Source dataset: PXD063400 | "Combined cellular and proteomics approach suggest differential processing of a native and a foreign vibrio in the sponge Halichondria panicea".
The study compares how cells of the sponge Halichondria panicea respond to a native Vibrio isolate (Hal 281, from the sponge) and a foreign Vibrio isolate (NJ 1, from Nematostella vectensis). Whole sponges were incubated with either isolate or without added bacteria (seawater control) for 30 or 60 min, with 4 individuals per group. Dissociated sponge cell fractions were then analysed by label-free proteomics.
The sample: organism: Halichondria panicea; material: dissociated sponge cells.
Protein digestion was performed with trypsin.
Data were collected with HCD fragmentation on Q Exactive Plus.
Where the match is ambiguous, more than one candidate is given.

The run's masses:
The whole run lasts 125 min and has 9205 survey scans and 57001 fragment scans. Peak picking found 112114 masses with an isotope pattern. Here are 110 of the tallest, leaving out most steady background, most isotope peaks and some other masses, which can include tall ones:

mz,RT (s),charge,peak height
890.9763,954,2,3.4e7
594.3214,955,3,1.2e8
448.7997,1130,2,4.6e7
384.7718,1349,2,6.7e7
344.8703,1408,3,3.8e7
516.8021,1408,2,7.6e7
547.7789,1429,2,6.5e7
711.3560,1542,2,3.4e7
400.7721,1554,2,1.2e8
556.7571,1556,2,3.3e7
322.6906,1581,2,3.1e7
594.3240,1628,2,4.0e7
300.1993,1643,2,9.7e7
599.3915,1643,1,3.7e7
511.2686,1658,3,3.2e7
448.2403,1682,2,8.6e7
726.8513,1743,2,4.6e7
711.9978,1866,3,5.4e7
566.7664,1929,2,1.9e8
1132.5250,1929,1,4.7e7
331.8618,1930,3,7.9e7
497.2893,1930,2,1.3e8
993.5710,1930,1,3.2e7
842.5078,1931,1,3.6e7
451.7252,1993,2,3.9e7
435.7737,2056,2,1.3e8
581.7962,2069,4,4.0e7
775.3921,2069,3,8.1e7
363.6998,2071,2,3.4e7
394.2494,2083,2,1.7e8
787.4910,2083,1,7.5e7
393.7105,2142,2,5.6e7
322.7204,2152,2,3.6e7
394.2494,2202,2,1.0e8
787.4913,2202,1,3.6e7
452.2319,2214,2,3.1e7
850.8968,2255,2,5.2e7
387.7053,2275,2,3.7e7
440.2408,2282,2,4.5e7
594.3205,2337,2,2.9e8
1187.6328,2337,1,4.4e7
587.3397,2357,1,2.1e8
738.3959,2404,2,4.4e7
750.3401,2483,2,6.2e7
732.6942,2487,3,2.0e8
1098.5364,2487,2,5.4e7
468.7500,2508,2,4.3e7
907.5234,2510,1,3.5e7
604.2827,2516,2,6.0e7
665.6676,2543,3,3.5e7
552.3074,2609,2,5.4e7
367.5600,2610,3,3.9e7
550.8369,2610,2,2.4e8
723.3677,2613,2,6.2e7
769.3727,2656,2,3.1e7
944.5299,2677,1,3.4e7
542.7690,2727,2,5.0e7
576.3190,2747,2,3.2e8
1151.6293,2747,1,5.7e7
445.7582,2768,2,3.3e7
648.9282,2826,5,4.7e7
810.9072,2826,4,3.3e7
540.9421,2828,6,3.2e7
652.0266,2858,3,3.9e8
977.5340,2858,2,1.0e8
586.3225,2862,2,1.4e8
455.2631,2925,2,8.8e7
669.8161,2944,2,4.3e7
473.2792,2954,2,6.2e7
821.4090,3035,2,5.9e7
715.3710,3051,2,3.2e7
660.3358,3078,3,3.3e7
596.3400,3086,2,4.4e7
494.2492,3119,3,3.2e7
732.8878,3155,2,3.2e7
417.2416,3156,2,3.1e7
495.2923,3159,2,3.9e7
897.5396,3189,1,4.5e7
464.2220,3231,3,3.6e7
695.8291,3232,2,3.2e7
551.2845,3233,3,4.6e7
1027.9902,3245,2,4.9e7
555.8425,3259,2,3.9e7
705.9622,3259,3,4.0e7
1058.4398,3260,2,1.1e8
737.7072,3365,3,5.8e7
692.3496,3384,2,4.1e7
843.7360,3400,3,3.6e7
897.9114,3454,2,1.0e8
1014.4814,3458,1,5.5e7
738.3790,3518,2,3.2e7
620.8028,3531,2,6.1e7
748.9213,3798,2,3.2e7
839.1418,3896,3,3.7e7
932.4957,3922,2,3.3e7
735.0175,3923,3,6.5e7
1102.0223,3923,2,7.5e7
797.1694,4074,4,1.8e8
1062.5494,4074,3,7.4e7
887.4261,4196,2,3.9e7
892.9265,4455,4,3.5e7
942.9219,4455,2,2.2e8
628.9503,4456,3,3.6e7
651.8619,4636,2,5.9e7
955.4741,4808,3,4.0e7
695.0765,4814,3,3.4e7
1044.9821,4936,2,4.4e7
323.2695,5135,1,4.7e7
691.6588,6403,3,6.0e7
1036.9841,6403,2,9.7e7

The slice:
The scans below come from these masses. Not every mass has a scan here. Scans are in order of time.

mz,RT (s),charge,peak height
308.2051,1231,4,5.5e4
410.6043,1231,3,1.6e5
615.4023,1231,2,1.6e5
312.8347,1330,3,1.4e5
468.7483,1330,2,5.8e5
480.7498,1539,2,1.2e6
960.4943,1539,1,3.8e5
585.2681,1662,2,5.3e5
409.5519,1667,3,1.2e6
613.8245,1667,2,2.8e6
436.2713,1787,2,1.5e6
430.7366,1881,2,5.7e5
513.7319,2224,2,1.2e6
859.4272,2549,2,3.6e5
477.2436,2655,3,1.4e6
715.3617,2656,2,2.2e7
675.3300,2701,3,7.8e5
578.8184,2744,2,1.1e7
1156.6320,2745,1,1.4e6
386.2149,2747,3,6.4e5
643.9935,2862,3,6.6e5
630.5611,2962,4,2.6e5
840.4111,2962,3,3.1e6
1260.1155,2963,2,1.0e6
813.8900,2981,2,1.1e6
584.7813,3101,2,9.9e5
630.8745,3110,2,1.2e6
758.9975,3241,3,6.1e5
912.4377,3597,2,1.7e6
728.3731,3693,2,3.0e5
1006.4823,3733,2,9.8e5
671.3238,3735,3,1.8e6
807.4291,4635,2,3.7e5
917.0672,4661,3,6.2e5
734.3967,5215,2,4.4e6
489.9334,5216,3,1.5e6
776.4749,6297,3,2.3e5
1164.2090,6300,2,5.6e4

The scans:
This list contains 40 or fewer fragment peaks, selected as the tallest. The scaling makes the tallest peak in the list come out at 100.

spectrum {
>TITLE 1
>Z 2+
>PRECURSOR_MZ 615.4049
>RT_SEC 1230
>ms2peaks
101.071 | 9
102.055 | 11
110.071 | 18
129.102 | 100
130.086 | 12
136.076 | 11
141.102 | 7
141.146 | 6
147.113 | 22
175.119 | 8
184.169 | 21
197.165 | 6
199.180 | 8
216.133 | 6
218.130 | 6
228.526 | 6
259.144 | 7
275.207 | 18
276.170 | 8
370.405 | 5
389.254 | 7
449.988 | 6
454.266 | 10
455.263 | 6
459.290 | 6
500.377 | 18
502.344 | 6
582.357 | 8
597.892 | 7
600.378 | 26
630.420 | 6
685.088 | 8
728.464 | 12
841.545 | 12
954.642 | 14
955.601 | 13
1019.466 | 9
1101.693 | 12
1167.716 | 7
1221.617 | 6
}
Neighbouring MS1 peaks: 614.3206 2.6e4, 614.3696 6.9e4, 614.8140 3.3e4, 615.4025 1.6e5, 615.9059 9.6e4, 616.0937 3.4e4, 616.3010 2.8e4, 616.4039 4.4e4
Labelled peaks: [(147.113, "y1"), (275.207, "y2"), (600.378, "y5"), (728.464, "y6"), (841.545, "y7"), (954.642, "y8"), (1101.693, "y9"), (276.170, "b2"), (389.254, "b3"), (502.344, "b4"), (955.601, "b8"), (129.102, "y1-H2O"), (130.086, "y1-NH3"), (582.357, "y5-H2O"), (259.144, "b2-NH3"), (454.266, "internal KPID")]
Proposed peptide: KFIIKPIDKK
Estimated probability: 0.99

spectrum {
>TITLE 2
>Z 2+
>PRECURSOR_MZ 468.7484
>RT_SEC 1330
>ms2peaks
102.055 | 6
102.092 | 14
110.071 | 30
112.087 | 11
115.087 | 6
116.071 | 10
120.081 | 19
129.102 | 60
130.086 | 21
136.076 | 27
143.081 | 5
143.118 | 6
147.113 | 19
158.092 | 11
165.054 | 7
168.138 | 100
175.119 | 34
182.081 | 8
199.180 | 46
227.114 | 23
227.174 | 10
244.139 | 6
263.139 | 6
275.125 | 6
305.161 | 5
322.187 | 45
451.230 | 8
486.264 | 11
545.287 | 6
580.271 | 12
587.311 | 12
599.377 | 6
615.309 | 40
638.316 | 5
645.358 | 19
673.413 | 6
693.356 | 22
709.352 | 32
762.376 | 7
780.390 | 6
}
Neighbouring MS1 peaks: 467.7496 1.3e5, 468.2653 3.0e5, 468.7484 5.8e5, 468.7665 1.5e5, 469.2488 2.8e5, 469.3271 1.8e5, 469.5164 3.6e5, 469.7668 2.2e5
Labelled peaks: [(175.119, "y1"), (322.187, "y2"), (451.230, "y3"), (693.356, "y5"), (780.390, "y6"), (244.139, "b2"), (486.264, "b4"), (615.309, "b5"), (762.376, "b6"), (158.092, "y1-NH3"), (305.161, "y2-NH3"), (227.114, "b2-NH3"), (587.311, "a5"), (102.055, "immonium E"), (112.087, "immonium R-NH3"), (120.081, "immonium F")]
Proposed peptide: RSELEFR
Estimated probability: 0.95

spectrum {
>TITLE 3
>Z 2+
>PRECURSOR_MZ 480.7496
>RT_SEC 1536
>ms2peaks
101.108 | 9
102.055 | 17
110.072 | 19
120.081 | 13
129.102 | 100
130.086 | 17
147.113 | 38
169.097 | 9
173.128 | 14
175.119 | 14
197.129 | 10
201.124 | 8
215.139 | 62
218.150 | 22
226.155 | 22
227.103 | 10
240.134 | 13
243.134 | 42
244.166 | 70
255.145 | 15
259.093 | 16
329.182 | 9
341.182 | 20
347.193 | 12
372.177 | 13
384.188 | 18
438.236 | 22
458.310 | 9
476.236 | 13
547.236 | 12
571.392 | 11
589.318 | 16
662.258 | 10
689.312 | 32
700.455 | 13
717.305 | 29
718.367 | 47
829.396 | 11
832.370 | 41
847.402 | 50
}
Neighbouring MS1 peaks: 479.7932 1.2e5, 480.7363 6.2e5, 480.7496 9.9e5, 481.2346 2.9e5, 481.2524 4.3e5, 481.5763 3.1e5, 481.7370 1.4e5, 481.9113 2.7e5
Labelled peaks: [(147.113, "y1"), (218.150, "y2"), (347.193, "y3"), (476.236, "y4"), (589.318, "y5"), (718.367, "y6"), (847.402, "y7"), (243.134, "b2"), (372.177, "b3"), (129.102, "y1-H2O"), (130.086, "y1-NH3"), (201.124, "y2-NH3"), (329.182, "y3-H2O"), (829.396, "y7-H2O"), (215.139, "a2"), (101.108, "immonium K"), (102.055, "immonium E")]
Proposed peptide: IEELEEAK
Estimated probability: 0.99

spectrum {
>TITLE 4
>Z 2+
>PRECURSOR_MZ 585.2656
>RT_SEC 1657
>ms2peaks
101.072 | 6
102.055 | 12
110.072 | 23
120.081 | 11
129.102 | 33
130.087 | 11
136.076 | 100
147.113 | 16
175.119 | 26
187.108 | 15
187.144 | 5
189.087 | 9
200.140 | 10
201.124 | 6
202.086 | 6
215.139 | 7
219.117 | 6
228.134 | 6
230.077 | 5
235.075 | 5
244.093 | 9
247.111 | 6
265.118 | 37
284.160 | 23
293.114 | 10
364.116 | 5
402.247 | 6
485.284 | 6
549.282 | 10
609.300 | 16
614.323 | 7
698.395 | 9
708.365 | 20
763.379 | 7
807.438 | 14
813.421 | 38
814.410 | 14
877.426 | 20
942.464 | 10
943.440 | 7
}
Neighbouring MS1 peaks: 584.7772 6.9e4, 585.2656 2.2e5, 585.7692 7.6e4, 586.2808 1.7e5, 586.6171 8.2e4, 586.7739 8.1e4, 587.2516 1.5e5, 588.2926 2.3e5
Labelled peaks: [(175.119, "y1"), (402.247, "y3"), (549.282, "y4"), (763.379, "y6"), (877.426, "y7"), (293.114, "b2"), (485.284, "y4-CH4SO"), (813.421, "y7-CH4SO"), (942.464, "y8-CH4SO"), (265.118, "a2"), (102.055, "immonium E"), (136.076, "immonium Y")]
Proposed peptide: YENN(+0.98)VM(+15.99)NIR
Estimated probability: 0.90
Other possibilities: YEN(+0.98)NVM(+15.99)NIR, 0.05
Localization is not certain.

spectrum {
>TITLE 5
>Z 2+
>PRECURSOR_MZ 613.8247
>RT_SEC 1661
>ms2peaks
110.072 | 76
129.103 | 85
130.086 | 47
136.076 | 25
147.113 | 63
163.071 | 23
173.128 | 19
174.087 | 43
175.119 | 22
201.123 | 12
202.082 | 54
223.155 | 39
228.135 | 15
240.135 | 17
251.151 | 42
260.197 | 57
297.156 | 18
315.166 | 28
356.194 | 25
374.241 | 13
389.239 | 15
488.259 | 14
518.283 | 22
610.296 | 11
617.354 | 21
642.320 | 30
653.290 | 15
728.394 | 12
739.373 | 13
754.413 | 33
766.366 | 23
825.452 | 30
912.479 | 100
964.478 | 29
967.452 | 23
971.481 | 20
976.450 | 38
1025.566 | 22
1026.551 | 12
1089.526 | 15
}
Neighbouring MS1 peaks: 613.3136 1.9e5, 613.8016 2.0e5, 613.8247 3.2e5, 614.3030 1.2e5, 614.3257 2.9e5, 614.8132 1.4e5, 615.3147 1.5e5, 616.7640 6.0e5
Labelled peaks: [(147.113, "y1"), (260.197, "y2"), (389.239, "y3"), (518.283, "y4"), (228.135, "b2"), (967.452, "b9"), (129.103, "y1-H2O"), (130.086, "y1-NH3"), (110.072, "immonium H")]
Proposed peptide: NIHGTVSEQ(+0.98)LK
Estimated probability: 0.95
Other possibilities: NIHGTSVEQ(+0.98)LK, 0.05
These differ by one swap of neighbours.

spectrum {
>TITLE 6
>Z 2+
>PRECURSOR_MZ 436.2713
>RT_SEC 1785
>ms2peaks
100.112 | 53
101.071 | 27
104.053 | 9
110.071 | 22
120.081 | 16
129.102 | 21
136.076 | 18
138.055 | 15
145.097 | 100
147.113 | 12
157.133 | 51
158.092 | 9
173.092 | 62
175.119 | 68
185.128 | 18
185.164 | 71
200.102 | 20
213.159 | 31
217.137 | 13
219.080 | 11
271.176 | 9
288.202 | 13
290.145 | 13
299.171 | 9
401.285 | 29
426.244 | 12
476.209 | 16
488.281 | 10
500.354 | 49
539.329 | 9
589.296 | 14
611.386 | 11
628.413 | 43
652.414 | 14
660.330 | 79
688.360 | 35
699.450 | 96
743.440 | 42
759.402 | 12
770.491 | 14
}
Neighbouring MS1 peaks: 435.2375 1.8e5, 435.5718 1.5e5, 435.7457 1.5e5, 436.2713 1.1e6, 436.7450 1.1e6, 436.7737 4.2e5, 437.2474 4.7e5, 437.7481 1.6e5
Labelled peaks: [(175.119, "y1"), (288.202, "y2"), (401.285, "y3"), (500.354, "y4"), (628.413, "y5"), (699.450, "y6"), (770.491, "y7"), (173.092, "b2"), (158.092, "y1-NH3"), (271.176, "y2-NH3"), (611.386, "y5-NH3"), (145.097, "a2"), (185.164, "internal VL-CO"), (200.102, "internal AQ"), (213.159, "internal VL"), (299.171, "internal AQV"), (101.071, "immonium Q")]
Proposed peptide: TAAQVLLR
Estimated probability: 0.99

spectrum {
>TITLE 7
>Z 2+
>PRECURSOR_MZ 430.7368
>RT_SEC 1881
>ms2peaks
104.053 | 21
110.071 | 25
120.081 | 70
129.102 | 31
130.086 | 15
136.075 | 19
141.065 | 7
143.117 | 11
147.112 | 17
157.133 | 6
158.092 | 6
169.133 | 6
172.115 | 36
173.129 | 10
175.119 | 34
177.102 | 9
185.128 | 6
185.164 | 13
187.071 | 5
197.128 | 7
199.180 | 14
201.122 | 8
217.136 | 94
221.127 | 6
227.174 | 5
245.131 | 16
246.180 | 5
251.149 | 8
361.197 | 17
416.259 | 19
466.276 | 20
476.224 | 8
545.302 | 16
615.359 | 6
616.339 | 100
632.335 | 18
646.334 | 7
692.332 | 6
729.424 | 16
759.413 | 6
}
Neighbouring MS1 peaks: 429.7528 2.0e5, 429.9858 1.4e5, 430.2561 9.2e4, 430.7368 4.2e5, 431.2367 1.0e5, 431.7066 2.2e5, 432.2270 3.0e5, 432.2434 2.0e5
Labelled peaks: [(147.112, "y1"), (646.334, "y6"), (759.413, "y7"), (129.102, "y1-H2O"), (130.086, "y1-NH3"), (197.128, "b2-H2O")]
Proposed peptide: TIAGLEQ(+0.98)K
Estimated probability: 0.55
Other possibilities: TLTPSWR, 0.15
More than one peptide fits the precursor and some of the fragments.

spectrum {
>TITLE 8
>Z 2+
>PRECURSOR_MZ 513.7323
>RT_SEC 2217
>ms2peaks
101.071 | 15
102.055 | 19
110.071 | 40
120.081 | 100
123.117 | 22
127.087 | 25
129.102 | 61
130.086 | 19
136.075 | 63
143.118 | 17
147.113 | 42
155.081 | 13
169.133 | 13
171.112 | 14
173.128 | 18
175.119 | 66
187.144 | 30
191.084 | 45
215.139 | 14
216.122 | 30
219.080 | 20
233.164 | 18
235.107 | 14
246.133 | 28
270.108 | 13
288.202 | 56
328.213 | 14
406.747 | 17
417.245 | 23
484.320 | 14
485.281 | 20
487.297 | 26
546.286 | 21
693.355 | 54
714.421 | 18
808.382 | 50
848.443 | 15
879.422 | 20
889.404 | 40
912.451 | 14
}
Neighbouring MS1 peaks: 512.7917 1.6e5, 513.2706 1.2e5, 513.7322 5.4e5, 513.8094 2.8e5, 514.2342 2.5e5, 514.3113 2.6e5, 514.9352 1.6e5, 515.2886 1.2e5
Labelled peaks: [(175.119, "y1"), (288.202, "y2"), (417.245, "y3"), (546.286, "y4"), (693.355, "y5"), (808.382, "y6"), (879.422, "y7"), (219.080, "b2"), (155.081, "b2-CH4SO"), (270.108, "b3-CH4SO"), (191.084, "a2"), (102.055, "immonium E"), (120.081, "immonium F")]
Proposed peptide: M(+15.99)ADFEELR
Estimated probability: 0.99

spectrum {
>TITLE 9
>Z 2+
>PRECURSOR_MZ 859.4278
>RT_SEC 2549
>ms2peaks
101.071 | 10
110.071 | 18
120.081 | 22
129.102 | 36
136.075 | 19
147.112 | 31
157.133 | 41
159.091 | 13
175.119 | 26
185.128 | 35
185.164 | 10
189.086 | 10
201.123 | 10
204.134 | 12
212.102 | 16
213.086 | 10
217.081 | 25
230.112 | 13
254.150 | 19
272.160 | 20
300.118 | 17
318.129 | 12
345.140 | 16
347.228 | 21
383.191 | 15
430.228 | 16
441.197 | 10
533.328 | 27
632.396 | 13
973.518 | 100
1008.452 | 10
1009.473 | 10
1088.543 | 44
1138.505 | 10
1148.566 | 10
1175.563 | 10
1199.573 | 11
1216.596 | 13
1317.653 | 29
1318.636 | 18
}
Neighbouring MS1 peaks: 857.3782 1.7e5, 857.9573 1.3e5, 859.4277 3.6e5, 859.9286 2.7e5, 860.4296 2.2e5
Labelled peaks: [(147.112, "y1"), (347.228, "y3"), (533.328, "y5"), (973.518, "y9"), (1088.543, "y10"), (1216.596, "y11"), (1317.653, "y12"), (185.128, "b2"), (272.160, "b3"), (129.102, "y1-H2O"), (1199.573, "y11-NH3"), (254.150, "b3-H2O"), (383.191, "b4-H2O"), (157.133, "a2"), (189.086, "internal SE-CO"), (201.123, "internal LS"), (212.102, "internal TQ-H2O"), (213.086, "internal DP"), (217.081, "internal SE"), (230.112, "internal TQ"), (300.118, "internal SET-H2O"), (318.129, "internal SET"), (345.140, "internal TQD"), (441.197, "internal PDDI"), (101.071, "immonium Q")]
Proposed peptide: ALSETQDPDDISVTVK
Estimated probability: 0.99

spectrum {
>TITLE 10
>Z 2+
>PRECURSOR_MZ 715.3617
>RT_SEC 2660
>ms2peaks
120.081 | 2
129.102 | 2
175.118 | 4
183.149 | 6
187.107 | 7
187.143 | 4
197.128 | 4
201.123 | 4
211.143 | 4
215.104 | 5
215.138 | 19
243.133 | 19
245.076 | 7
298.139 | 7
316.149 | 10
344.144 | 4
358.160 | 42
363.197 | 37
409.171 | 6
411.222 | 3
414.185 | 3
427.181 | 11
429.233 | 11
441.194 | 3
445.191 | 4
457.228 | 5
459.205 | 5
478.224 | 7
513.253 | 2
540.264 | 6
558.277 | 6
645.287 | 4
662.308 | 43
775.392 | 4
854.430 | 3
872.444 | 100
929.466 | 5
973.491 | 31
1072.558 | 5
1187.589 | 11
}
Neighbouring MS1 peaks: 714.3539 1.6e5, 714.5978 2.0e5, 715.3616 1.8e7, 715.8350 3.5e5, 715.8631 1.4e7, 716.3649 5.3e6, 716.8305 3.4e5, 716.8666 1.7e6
Labelled peaks: [(175.118, "y1"), (363.197, "y3"), (478.224, "y4"), (662.308, "y6"), (775.392, "y7"), (872.444, "y8"), (973.491, "y9"), (1072.558, "y10"), (1187.589, "y11"), (243.133, "b2"), (358.160, "b3"), (457.228, "b4"), (558.277, "b5"), (645.287, "y6-NH3"), (854.430, "y8-H2O"), (540.264, "b5-H2O"), (215.138, "a2"), (429.233, "a4"), (183.149, "internal PI-CO"), (187.107, "internal DV-CO"), (201.123, "internal VT"), (211.143, "internal PI"), (215.104, "internal DV"), (245.076, "internal ED"), (298.139, "internal DVT-H2O"), (316.149, "internal DVT"), (344.144, "internal EDV"), (445.191, "internal EDVT")]
Proposed peptide: IEDVTPIPSDSTR
Estimated probability: 0.99

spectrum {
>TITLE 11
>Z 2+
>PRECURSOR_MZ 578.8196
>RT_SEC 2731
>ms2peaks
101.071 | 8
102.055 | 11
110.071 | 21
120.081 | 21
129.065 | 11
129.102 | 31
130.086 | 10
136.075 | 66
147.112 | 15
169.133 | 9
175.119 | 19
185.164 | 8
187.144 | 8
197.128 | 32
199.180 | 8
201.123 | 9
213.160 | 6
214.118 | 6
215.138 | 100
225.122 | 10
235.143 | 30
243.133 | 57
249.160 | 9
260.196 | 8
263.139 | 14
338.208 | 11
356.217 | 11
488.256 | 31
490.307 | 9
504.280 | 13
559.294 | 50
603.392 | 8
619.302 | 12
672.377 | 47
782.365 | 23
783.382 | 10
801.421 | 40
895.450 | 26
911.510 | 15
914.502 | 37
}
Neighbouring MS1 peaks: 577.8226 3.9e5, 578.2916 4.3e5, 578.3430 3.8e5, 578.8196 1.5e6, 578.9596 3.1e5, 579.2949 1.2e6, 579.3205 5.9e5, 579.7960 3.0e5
Labelled peaks: [(147.112, "y1"), (260.196, "y2"), (672.377, "y5"), (801.421, "y6"), (914.502, "y7"), (243.133, "b2"), (356.217, "b3"), (129.102, "y1-H2O"), (130.086, "y1-NH3"), (225.122, "b2-H2O"), (338.208, "b3-H2O"), (102.055, "a1"), (215.138, "a2"), (101.071, "immonium Q"), (110.071, "immonium H"), (120.081, "immonium F")]
Proposed peptide: ELLQ(+0.98)HQFLK
Estimated probability: 0.99

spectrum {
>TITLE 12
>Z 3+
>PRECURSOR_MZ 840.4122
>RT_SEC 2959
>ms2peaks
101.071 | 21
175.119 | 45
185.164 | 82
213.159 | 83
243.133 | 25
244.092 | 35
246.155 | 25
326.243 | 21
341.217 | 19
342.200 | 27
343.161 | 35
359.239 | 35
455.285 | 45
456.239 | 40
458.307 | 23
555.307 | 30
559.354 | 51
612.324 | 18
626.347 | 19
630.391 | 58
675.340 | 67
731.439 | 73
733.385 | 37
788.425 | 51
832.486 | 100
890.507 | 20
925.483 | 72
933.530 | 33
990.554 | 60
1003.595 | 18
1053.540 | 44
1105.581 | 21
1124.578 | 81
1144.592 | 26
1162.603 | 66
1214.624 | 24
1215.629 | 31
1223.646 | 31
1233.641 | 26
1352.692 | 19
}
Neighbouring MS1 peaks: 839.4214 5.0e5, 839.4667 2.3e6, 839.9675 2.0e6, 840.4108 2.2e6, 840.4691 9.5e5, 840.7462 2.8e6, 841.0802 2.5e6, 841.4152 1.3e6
Labelled peaks: [(175.119, "y1"), (246.155, "y2"), (359.239, "y3"), (458.307, "y4"), (559.354, "y5"), (630.391, "y6"), (731.439, "y7"), (832.486, "y8"), (933.530, "y9"), (990.554, "y10"), (1105.581, "y11"), (1162.603, "y12"), (1233.641, "y13"), (213.159, "b2"), (341.217, "b3"), (456.239, "b4"), (555.307, "b5"), (626.347, "b6"), (1144.592, "y12-H2O"), (1215.629, "y13-H2O"), (185.164, "a2"), (244.092, "internal QD"), (343.161, "internal VQD"), (101.071, "immonium Q")]
Proposed peptide: LVQDVADNTNESAGDGTTTATVLAR
Estimated probability: 0.99

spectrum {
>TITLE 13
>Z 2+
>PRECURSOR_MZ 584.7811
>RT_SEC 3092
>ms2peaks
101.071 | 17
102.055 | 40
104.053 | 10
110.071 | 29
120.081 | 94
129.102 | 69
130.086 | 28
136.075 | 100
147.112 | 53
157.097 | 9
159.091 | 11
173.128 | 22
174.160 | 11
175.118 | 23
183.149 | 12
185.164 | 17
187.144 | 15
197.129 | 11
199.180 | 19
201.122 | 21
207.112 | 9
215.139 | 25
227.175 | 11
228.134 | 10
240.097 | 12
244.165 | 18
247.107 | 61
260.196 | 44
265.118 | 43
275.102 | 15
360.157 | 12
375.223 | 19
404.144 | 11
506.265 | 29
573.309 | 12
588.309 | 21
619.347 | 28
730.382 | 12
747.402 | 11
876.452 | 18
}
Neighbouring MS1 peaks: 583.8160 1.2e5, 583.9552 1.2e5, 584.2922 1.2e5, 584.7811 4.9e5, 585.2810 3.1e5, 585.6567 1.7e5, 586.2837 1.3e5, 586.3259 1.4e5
Labelled peaks: [(147.112, "y1"), (260.196, "y2"), (375.223, "y3"), (506.265, "y4"), (619.347, "y5"), (876.452, "y7"), (129.102, "y1-H2O"), (130.086, "y1-NH3"), (730.382, "y6-H2O"), (275.102, "b2-H2O"), (404.144, "b3-NH3"), (102.055, "a1"), (265.118, "a2"), (360.157, "internal LMN(+0.98)"), (101.071, "immonium Q"), (104.053, "immonium M"), (136.075, "immonium Y")]
Proposed peptide: EYQELMN(+0.98)IK
Estimated probability: 0.90
Other possibilities: EYEQLMN(+0.98)IK, 0.05
These differ by one swap of neighbours.

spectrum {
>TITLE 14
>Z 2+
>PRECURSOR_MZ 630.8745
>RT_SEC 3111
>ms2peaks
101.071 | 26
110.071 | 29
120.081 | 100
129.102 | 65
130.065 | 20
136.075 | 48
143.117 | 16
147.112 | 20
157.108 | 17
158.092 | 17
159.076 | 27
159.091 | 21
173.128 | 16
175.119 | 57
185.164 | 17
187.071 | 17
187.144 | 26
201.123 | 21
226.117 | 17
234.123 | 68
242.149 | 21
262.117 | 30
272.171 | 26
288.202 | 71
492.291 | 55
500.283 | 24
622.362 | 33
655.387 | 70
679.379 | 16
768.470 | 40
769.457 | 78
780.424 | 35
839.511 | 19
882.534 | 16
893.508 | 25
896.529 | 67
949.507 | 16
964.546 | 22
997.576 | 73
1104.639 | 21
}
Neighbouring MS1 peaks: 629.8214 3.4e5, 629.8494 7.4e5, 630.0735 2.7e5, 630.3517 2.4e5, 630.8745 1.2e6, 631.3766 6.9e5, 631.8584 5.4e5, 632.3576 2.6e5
Labelled peaks: [(175.119, "y1"), (492.291, "y4"), (1104.639, "y10"), (769.457, "b7"), (882.534, "b8"), (157.108, "y1-H2O"), (158.092, "y1-NH3"), (622.362, "precursor-NH3 2+"), (120.081, "immonium F")]
Proposed peptide: RILVATN(+0.98)LFGR
Estimated probability: 0.75

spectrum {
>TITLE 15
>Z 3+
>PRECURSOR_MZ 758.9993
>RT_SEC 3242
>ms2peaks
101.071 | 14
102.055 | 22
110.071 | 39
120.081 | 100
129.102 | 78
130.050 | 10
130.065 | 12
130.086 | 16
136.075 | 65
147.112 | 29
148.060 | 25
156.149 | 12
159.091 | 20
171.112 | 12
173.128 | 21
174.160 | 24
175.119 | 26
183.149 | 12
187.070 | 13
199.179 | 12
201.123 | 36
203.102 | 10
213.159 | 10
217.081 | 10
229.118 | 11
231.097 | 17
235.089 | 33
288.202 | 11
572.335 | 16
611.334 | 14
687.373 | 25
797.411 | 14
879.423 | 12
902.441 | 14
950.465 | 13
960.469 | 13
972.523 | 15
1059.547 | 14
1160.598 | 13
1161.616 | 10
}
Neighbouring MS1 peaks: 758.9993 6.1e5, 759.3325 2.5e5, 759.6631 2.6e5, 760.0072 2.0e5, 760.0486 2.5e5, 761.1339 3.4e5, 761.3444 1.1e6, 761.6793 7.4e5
Labelled peaks: [(148.060, "y1"), (235.089, "y2"), (611.334, "b5"), (797.411, "b6"), (960.469, "b7"), (1059.547, "b8"), (130.050, "y1-H2O"), (217.081, "y2-H2O"), (187.070, "internal GE"), (102.055, "immonium E"), (110.071, "immonium H"), (120.081, "immonium F"), (136.075, "immonium Y"), (159.091, "immonium W")]
Proposed peptide: RAFVHWYVGEGM(+15.99)EEGEFSE
Estimated probability: 0.90

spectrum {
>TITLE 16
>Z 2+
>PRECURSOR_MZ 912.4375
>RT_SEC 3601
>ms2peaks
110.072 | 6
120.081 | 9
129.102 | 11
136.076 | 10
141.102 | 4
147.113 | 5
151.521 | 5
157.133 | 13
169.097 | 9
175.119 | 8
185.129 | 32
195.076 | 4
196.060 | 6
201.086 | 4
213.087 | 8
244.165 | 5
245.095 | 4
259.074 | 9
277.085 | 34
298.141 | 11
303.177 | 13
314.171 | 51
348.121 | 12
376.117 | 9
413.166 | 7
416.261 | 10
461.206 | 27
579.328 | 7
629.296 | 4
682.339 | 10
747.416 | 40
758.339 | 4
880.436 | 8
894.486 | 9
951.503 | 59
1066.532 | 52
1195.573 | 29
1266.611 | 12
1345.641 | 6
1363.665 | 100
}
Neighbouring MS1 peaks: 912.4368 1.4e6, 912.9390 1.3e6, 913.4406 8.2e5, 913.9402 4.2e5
Labelled peaks: -
Proposed peptide: not identified

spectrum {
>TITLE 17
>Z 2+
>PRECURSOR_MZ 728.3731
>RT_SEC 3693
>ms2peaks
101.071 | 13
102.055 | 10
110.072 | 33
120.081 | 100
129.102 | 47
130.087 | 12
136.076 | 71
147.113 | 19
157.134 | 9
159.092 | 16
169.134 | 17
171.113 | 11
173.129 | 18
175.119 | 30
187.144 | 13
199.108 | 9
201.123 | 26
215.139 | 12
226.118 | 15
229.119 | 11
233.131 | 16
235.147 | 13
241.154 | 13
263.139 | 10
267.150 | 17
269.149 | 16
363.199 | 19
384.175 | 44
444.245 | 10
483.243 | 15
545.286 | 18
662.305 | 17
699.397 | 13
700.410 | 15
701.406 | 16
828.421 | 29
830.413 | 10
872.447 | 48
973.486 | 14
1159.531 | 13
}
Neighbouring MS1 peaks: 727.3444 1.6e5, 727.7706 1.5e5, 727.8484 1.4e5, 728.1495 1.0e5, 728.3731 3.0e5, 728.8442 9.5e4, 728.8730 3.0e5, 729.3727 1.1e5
Compared with scan 10, the neutral mass is about 26.02 Da heavier. Shared peaks include scan 10's y1, y3, y6, y8 and y9. Shifted by that mass: that scan's b2 to 269.149, b3 to 384.175, b4 to 483.243.
Labelled peaks: [(175.119, "y1"), (363.199, "y3"), (662.305, "y6"), (872.447, "y8"), (973.486, "y9"), (269.149, "b2"), (384.175, "b3"), (483.243, "b4"), (241.154, "a2"), (102.055, "immonium E")]
Proposed peptide: (+26.02)-IEDVTPIPSDSTR
Estimated probability: 0.90

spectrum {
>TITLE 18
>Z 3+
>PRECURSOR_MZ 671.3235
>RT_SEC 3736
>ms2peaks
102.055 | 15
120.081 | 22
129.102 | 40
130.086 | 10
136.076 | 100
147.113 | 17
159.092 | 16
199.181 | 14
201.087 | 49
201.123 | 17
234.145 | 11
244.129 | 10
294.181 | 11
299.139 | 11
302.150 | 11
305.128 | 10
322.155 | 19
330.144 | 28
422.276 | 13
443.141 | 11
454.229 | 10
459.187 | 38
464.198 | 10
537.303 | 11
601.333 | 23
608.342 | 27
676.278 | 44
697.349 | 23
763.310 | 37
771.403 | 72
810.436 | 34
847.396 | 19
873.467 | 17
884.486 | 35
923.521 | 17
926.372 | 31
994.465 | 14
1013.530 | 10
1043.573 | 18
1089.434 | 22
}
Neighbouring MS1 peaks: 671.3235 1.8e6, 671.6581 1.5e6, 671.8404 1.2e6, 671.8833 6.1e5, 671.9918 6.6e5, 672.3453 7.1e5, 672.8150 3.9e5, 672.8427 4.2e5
Labelled peaks: [(147.113, "y1"), (234.145, "y2"), (464.198, "y4"), (676.278, "y6"), (763.310, "y7"), (926.372, "y8"), (1089.434, "y9"), (697.349, "b6"), (810.436, "b7"), (923.521, "b8"), (129.102, "y1-H2O"), (130.086, "y1-NH3"), (201.123, "a2"), (443.141, "internal PDDD"), (454.229, "internal PENL"), (102.055, "immonium E"), (136.076, "immonium Y")]
Proposed peptide: DLKPENLLYYSPDDDSK
Estimated probability: 0.99

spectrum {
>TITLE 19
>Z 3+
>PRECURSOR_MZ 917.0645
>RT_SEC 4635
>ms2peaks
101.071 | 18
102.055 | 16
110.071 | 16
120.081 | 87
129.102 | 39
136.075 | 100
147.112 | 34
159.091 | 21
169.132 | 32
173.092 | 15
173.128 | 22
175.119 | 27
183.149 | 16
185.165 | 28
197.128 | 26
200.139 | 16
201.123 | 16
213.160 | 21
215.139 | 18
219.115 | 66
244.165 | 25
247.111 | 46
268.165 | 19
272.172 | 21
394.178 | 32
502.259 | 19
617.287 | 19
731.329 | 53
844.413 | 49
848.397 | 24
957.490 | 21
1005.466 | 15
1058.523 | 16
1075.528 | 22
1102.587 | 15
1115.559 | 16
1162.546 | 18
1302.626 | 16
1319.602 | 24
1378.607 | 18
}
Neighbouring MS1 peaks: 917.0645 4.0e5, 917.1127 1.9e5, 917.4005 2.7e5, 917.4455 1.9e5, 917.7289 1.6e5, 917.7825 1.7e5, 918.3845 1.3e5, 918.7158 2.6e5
Labelled peaks: -
Proposed peptide: no peptide assigned

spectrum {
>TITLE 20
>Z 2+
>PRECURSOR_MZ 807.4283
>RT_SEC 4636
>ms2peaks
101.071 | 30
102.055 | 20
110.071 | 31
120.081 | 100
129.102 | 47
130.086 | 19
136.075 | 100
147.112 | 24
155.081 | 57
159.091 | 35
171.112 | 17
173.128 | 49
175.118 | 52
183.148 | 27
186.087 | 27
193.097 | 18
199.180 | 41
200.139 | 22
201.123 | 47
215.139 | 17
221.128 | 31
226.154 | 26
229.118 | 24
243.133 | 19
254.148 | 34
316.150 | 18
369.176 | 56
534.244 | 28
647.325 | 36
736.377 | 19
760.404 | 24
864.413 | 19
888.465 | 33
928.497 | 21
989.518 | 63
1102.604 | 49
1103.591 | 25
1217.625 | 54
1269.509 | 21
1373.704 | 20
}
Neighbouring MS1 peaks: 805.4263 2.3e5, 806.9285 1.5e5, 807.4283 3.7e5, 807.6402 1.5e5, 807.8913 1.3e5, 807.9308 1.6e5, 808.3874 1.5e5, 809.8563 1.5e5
Labelled peaks: [(175.118, "y1"), (534.244, "y4"), (647.325, "y5"), (760.404, "y6"), (1103.591, "y9"), (736.377, "y13 2+"), (102.055, "immonium E")]
Proposed peptide: AAPGVDLTELLNNMR
Estimated probability: 0.85

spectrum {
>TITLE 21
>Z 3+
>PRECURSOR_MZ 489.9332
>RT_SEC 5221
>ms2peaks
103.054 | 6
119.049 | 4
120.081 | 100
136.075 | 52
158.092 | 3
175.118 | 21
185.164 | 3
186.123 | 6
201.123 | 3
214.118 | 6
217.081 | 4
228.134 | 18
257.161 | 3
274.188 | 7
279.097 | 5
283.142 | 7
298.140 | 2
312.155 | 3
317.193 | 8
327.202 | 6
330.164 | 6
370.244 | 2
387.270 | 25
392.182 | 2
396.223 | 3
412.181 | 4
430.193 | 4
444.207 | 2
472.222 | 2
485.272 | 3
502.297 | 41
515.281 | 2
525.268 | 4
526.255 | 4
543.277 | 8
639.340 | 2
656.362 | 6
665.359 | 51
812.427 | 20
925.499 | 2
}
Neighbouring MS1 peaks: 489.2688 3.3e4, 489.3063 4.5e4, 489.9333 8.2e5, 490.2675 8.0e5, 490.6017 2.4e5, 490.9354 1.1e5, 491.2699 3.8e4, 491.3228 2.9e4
Labelled peaks: [(175.118, "y1"), (274.188, "y2"), (387.270, "y3"), (502.297, "y4"), (665.359, "y5"), (812.427, "y6"), (214.118, "b2"), (158.092, "y1-NH3"), (257.161, "y2-NH3"), (370.244, "y3-NH3"), (485.272, "y4-NH3"), (186.123, "a2"), (279.097, "internal YD"), (392.182, "internal YDL"), (120.081, "immonium F"), (136.075, "immonium Y")]
Proposed peptide: VNVNDIFYDLVR with an M+1 precursor
Estimated probability: 0.85

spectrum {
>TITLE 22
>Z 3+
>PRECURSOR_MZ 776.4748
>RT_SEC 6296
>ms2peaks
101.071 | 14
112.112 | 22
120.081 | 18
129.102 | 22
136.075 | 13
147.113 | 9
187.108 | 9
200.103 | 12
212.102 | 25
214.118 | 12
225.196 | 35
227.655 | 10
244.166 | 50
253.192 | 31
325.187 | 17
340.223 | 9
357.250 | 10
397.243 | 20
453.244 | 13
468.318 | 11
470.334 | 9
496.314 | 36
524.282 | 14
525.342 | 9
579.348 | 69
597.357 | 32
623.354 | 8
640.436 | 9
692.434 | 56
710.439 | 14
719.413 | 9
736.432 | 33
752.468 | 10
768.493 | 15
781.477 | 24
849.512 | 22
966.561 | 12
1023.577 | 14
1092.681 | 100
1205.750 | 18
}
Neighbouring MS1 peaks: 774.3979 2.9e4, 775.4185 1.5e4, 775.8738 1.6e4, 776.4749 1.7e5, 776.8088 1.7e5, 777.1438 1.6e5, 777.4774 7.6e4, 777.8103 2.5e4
Labelled peaks: [(147.113, "y1"), (244.166, "y2"), (357.250, "y3"), (470.334, "y4"), (640.436, "y6"), (768.493, "y7"), (1092.681, "y10"), (1205.750, "y11"), (253.192, "b2"), (340.223, "b3"), (397.243, "b4"), (496.314, "b5"), (597.357, "b6"), (710.439, "b7"), (781.477, "b8"), (966.561, "b10"), (1023.577, "b11"), (129.102, "y1-H2O"), (579.348, "b6-H2O"), (692.434, "b7-H2O"), (112.112, "a1"), (225.196, "a2"), (468.318, "a5"), (200.103, "internal AQ"), (212.102, "internal PN"), (214.118, "internal GGV"), (325.187, "internal LPN"), (453.244, "internal PNIQ"), (524.282, "internal PNIQA"), (623.354, "internal PNIQAV"), (101.071, "immonium Q")]
Proposed peptide: (+26.02)-LLSGVTIAQGGVLPNIQAVLLPK
Estimated probability: 0.90

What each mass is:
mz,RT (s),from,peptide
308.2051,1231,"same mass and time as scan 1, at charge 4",KFIIKPIDKK
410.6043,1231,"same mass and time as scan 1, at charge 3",KFIIKPIDKK
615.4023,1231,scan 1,KFIIKPIDKK
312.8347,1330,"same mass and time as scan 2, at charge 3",RSELEFR
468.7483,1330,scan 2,RSELEFR
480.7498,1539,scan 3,IEELEEAK
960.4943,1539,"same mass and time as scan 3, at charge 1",IEELEEAK
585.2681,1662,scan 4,YENN(+0.98)VM(+15.99)NIR (site uncertain)
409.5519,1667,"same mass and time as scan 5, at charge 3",NIHGTVSEQ(+0.98)LK
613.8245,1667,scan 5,NIHGTVSEQ(+0.98)LK
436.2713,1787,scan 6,TAAQVLLR
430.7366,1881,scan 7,TIAGLEQ(+0.98)K (uncertain)
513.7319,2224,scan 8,M(+15.99)ADFEELR
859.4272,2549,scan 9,ALSETQDPDDISVTVK
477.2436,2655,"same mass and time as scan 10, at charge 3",IEDVTPIPSDSTR
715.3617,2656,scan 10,IEDVTPIPSDSTR
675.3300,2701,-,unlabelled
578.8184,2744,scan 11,ELLQ(+0.98)HQFLK
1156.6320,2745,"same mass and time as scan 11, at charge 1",ELLQ(+0.98)HQFLK
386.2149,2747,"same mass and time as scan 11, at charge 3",ELLQ(+0.98)HQFLK
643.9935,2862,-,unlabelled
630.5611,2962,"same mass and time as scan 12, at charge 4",LVQDVADNTNESAGDGTTTATVLAR
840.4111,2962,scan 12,LVQDVADNTNESAGDGTTTATVLAR
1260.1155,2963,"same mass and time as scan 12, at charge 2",LVQDVADNTNESAGDGTTTATVLAR
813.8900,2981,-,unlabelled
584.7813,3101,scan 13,EYQELMN(+0.98)IK
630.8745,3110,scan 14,RILVATN(+0.98)LFGR (uncertain)
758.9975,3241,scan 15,RAFVHWYVGEGM(+15.99)EEGEFSE
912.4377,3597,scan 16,unlabelled
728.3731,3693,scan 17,(+26.02)-IEDVTPIPSDSTR
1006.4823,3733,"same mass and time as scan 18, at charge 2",DLKPENLLYYSPDDDSK
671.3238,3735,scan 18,DLKPENLLYYSPDDDSK
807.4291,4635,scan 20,AAPGVDLTELLNNMR
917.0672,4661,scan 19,unlabelled
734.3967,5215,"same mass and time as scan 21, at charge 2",VNVNDIFYDLVR with an M+1 precursor
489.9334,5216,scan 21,VNVNDIFYDLVR with an M+1 precursor
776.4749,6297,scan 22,(+26.02)-LLSGVTIAQGGVLPNIQAVLLPK
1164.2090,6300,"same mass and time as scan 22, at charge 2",(+26.02)-LLSGVTIAQGGVLPNIQAVLLPK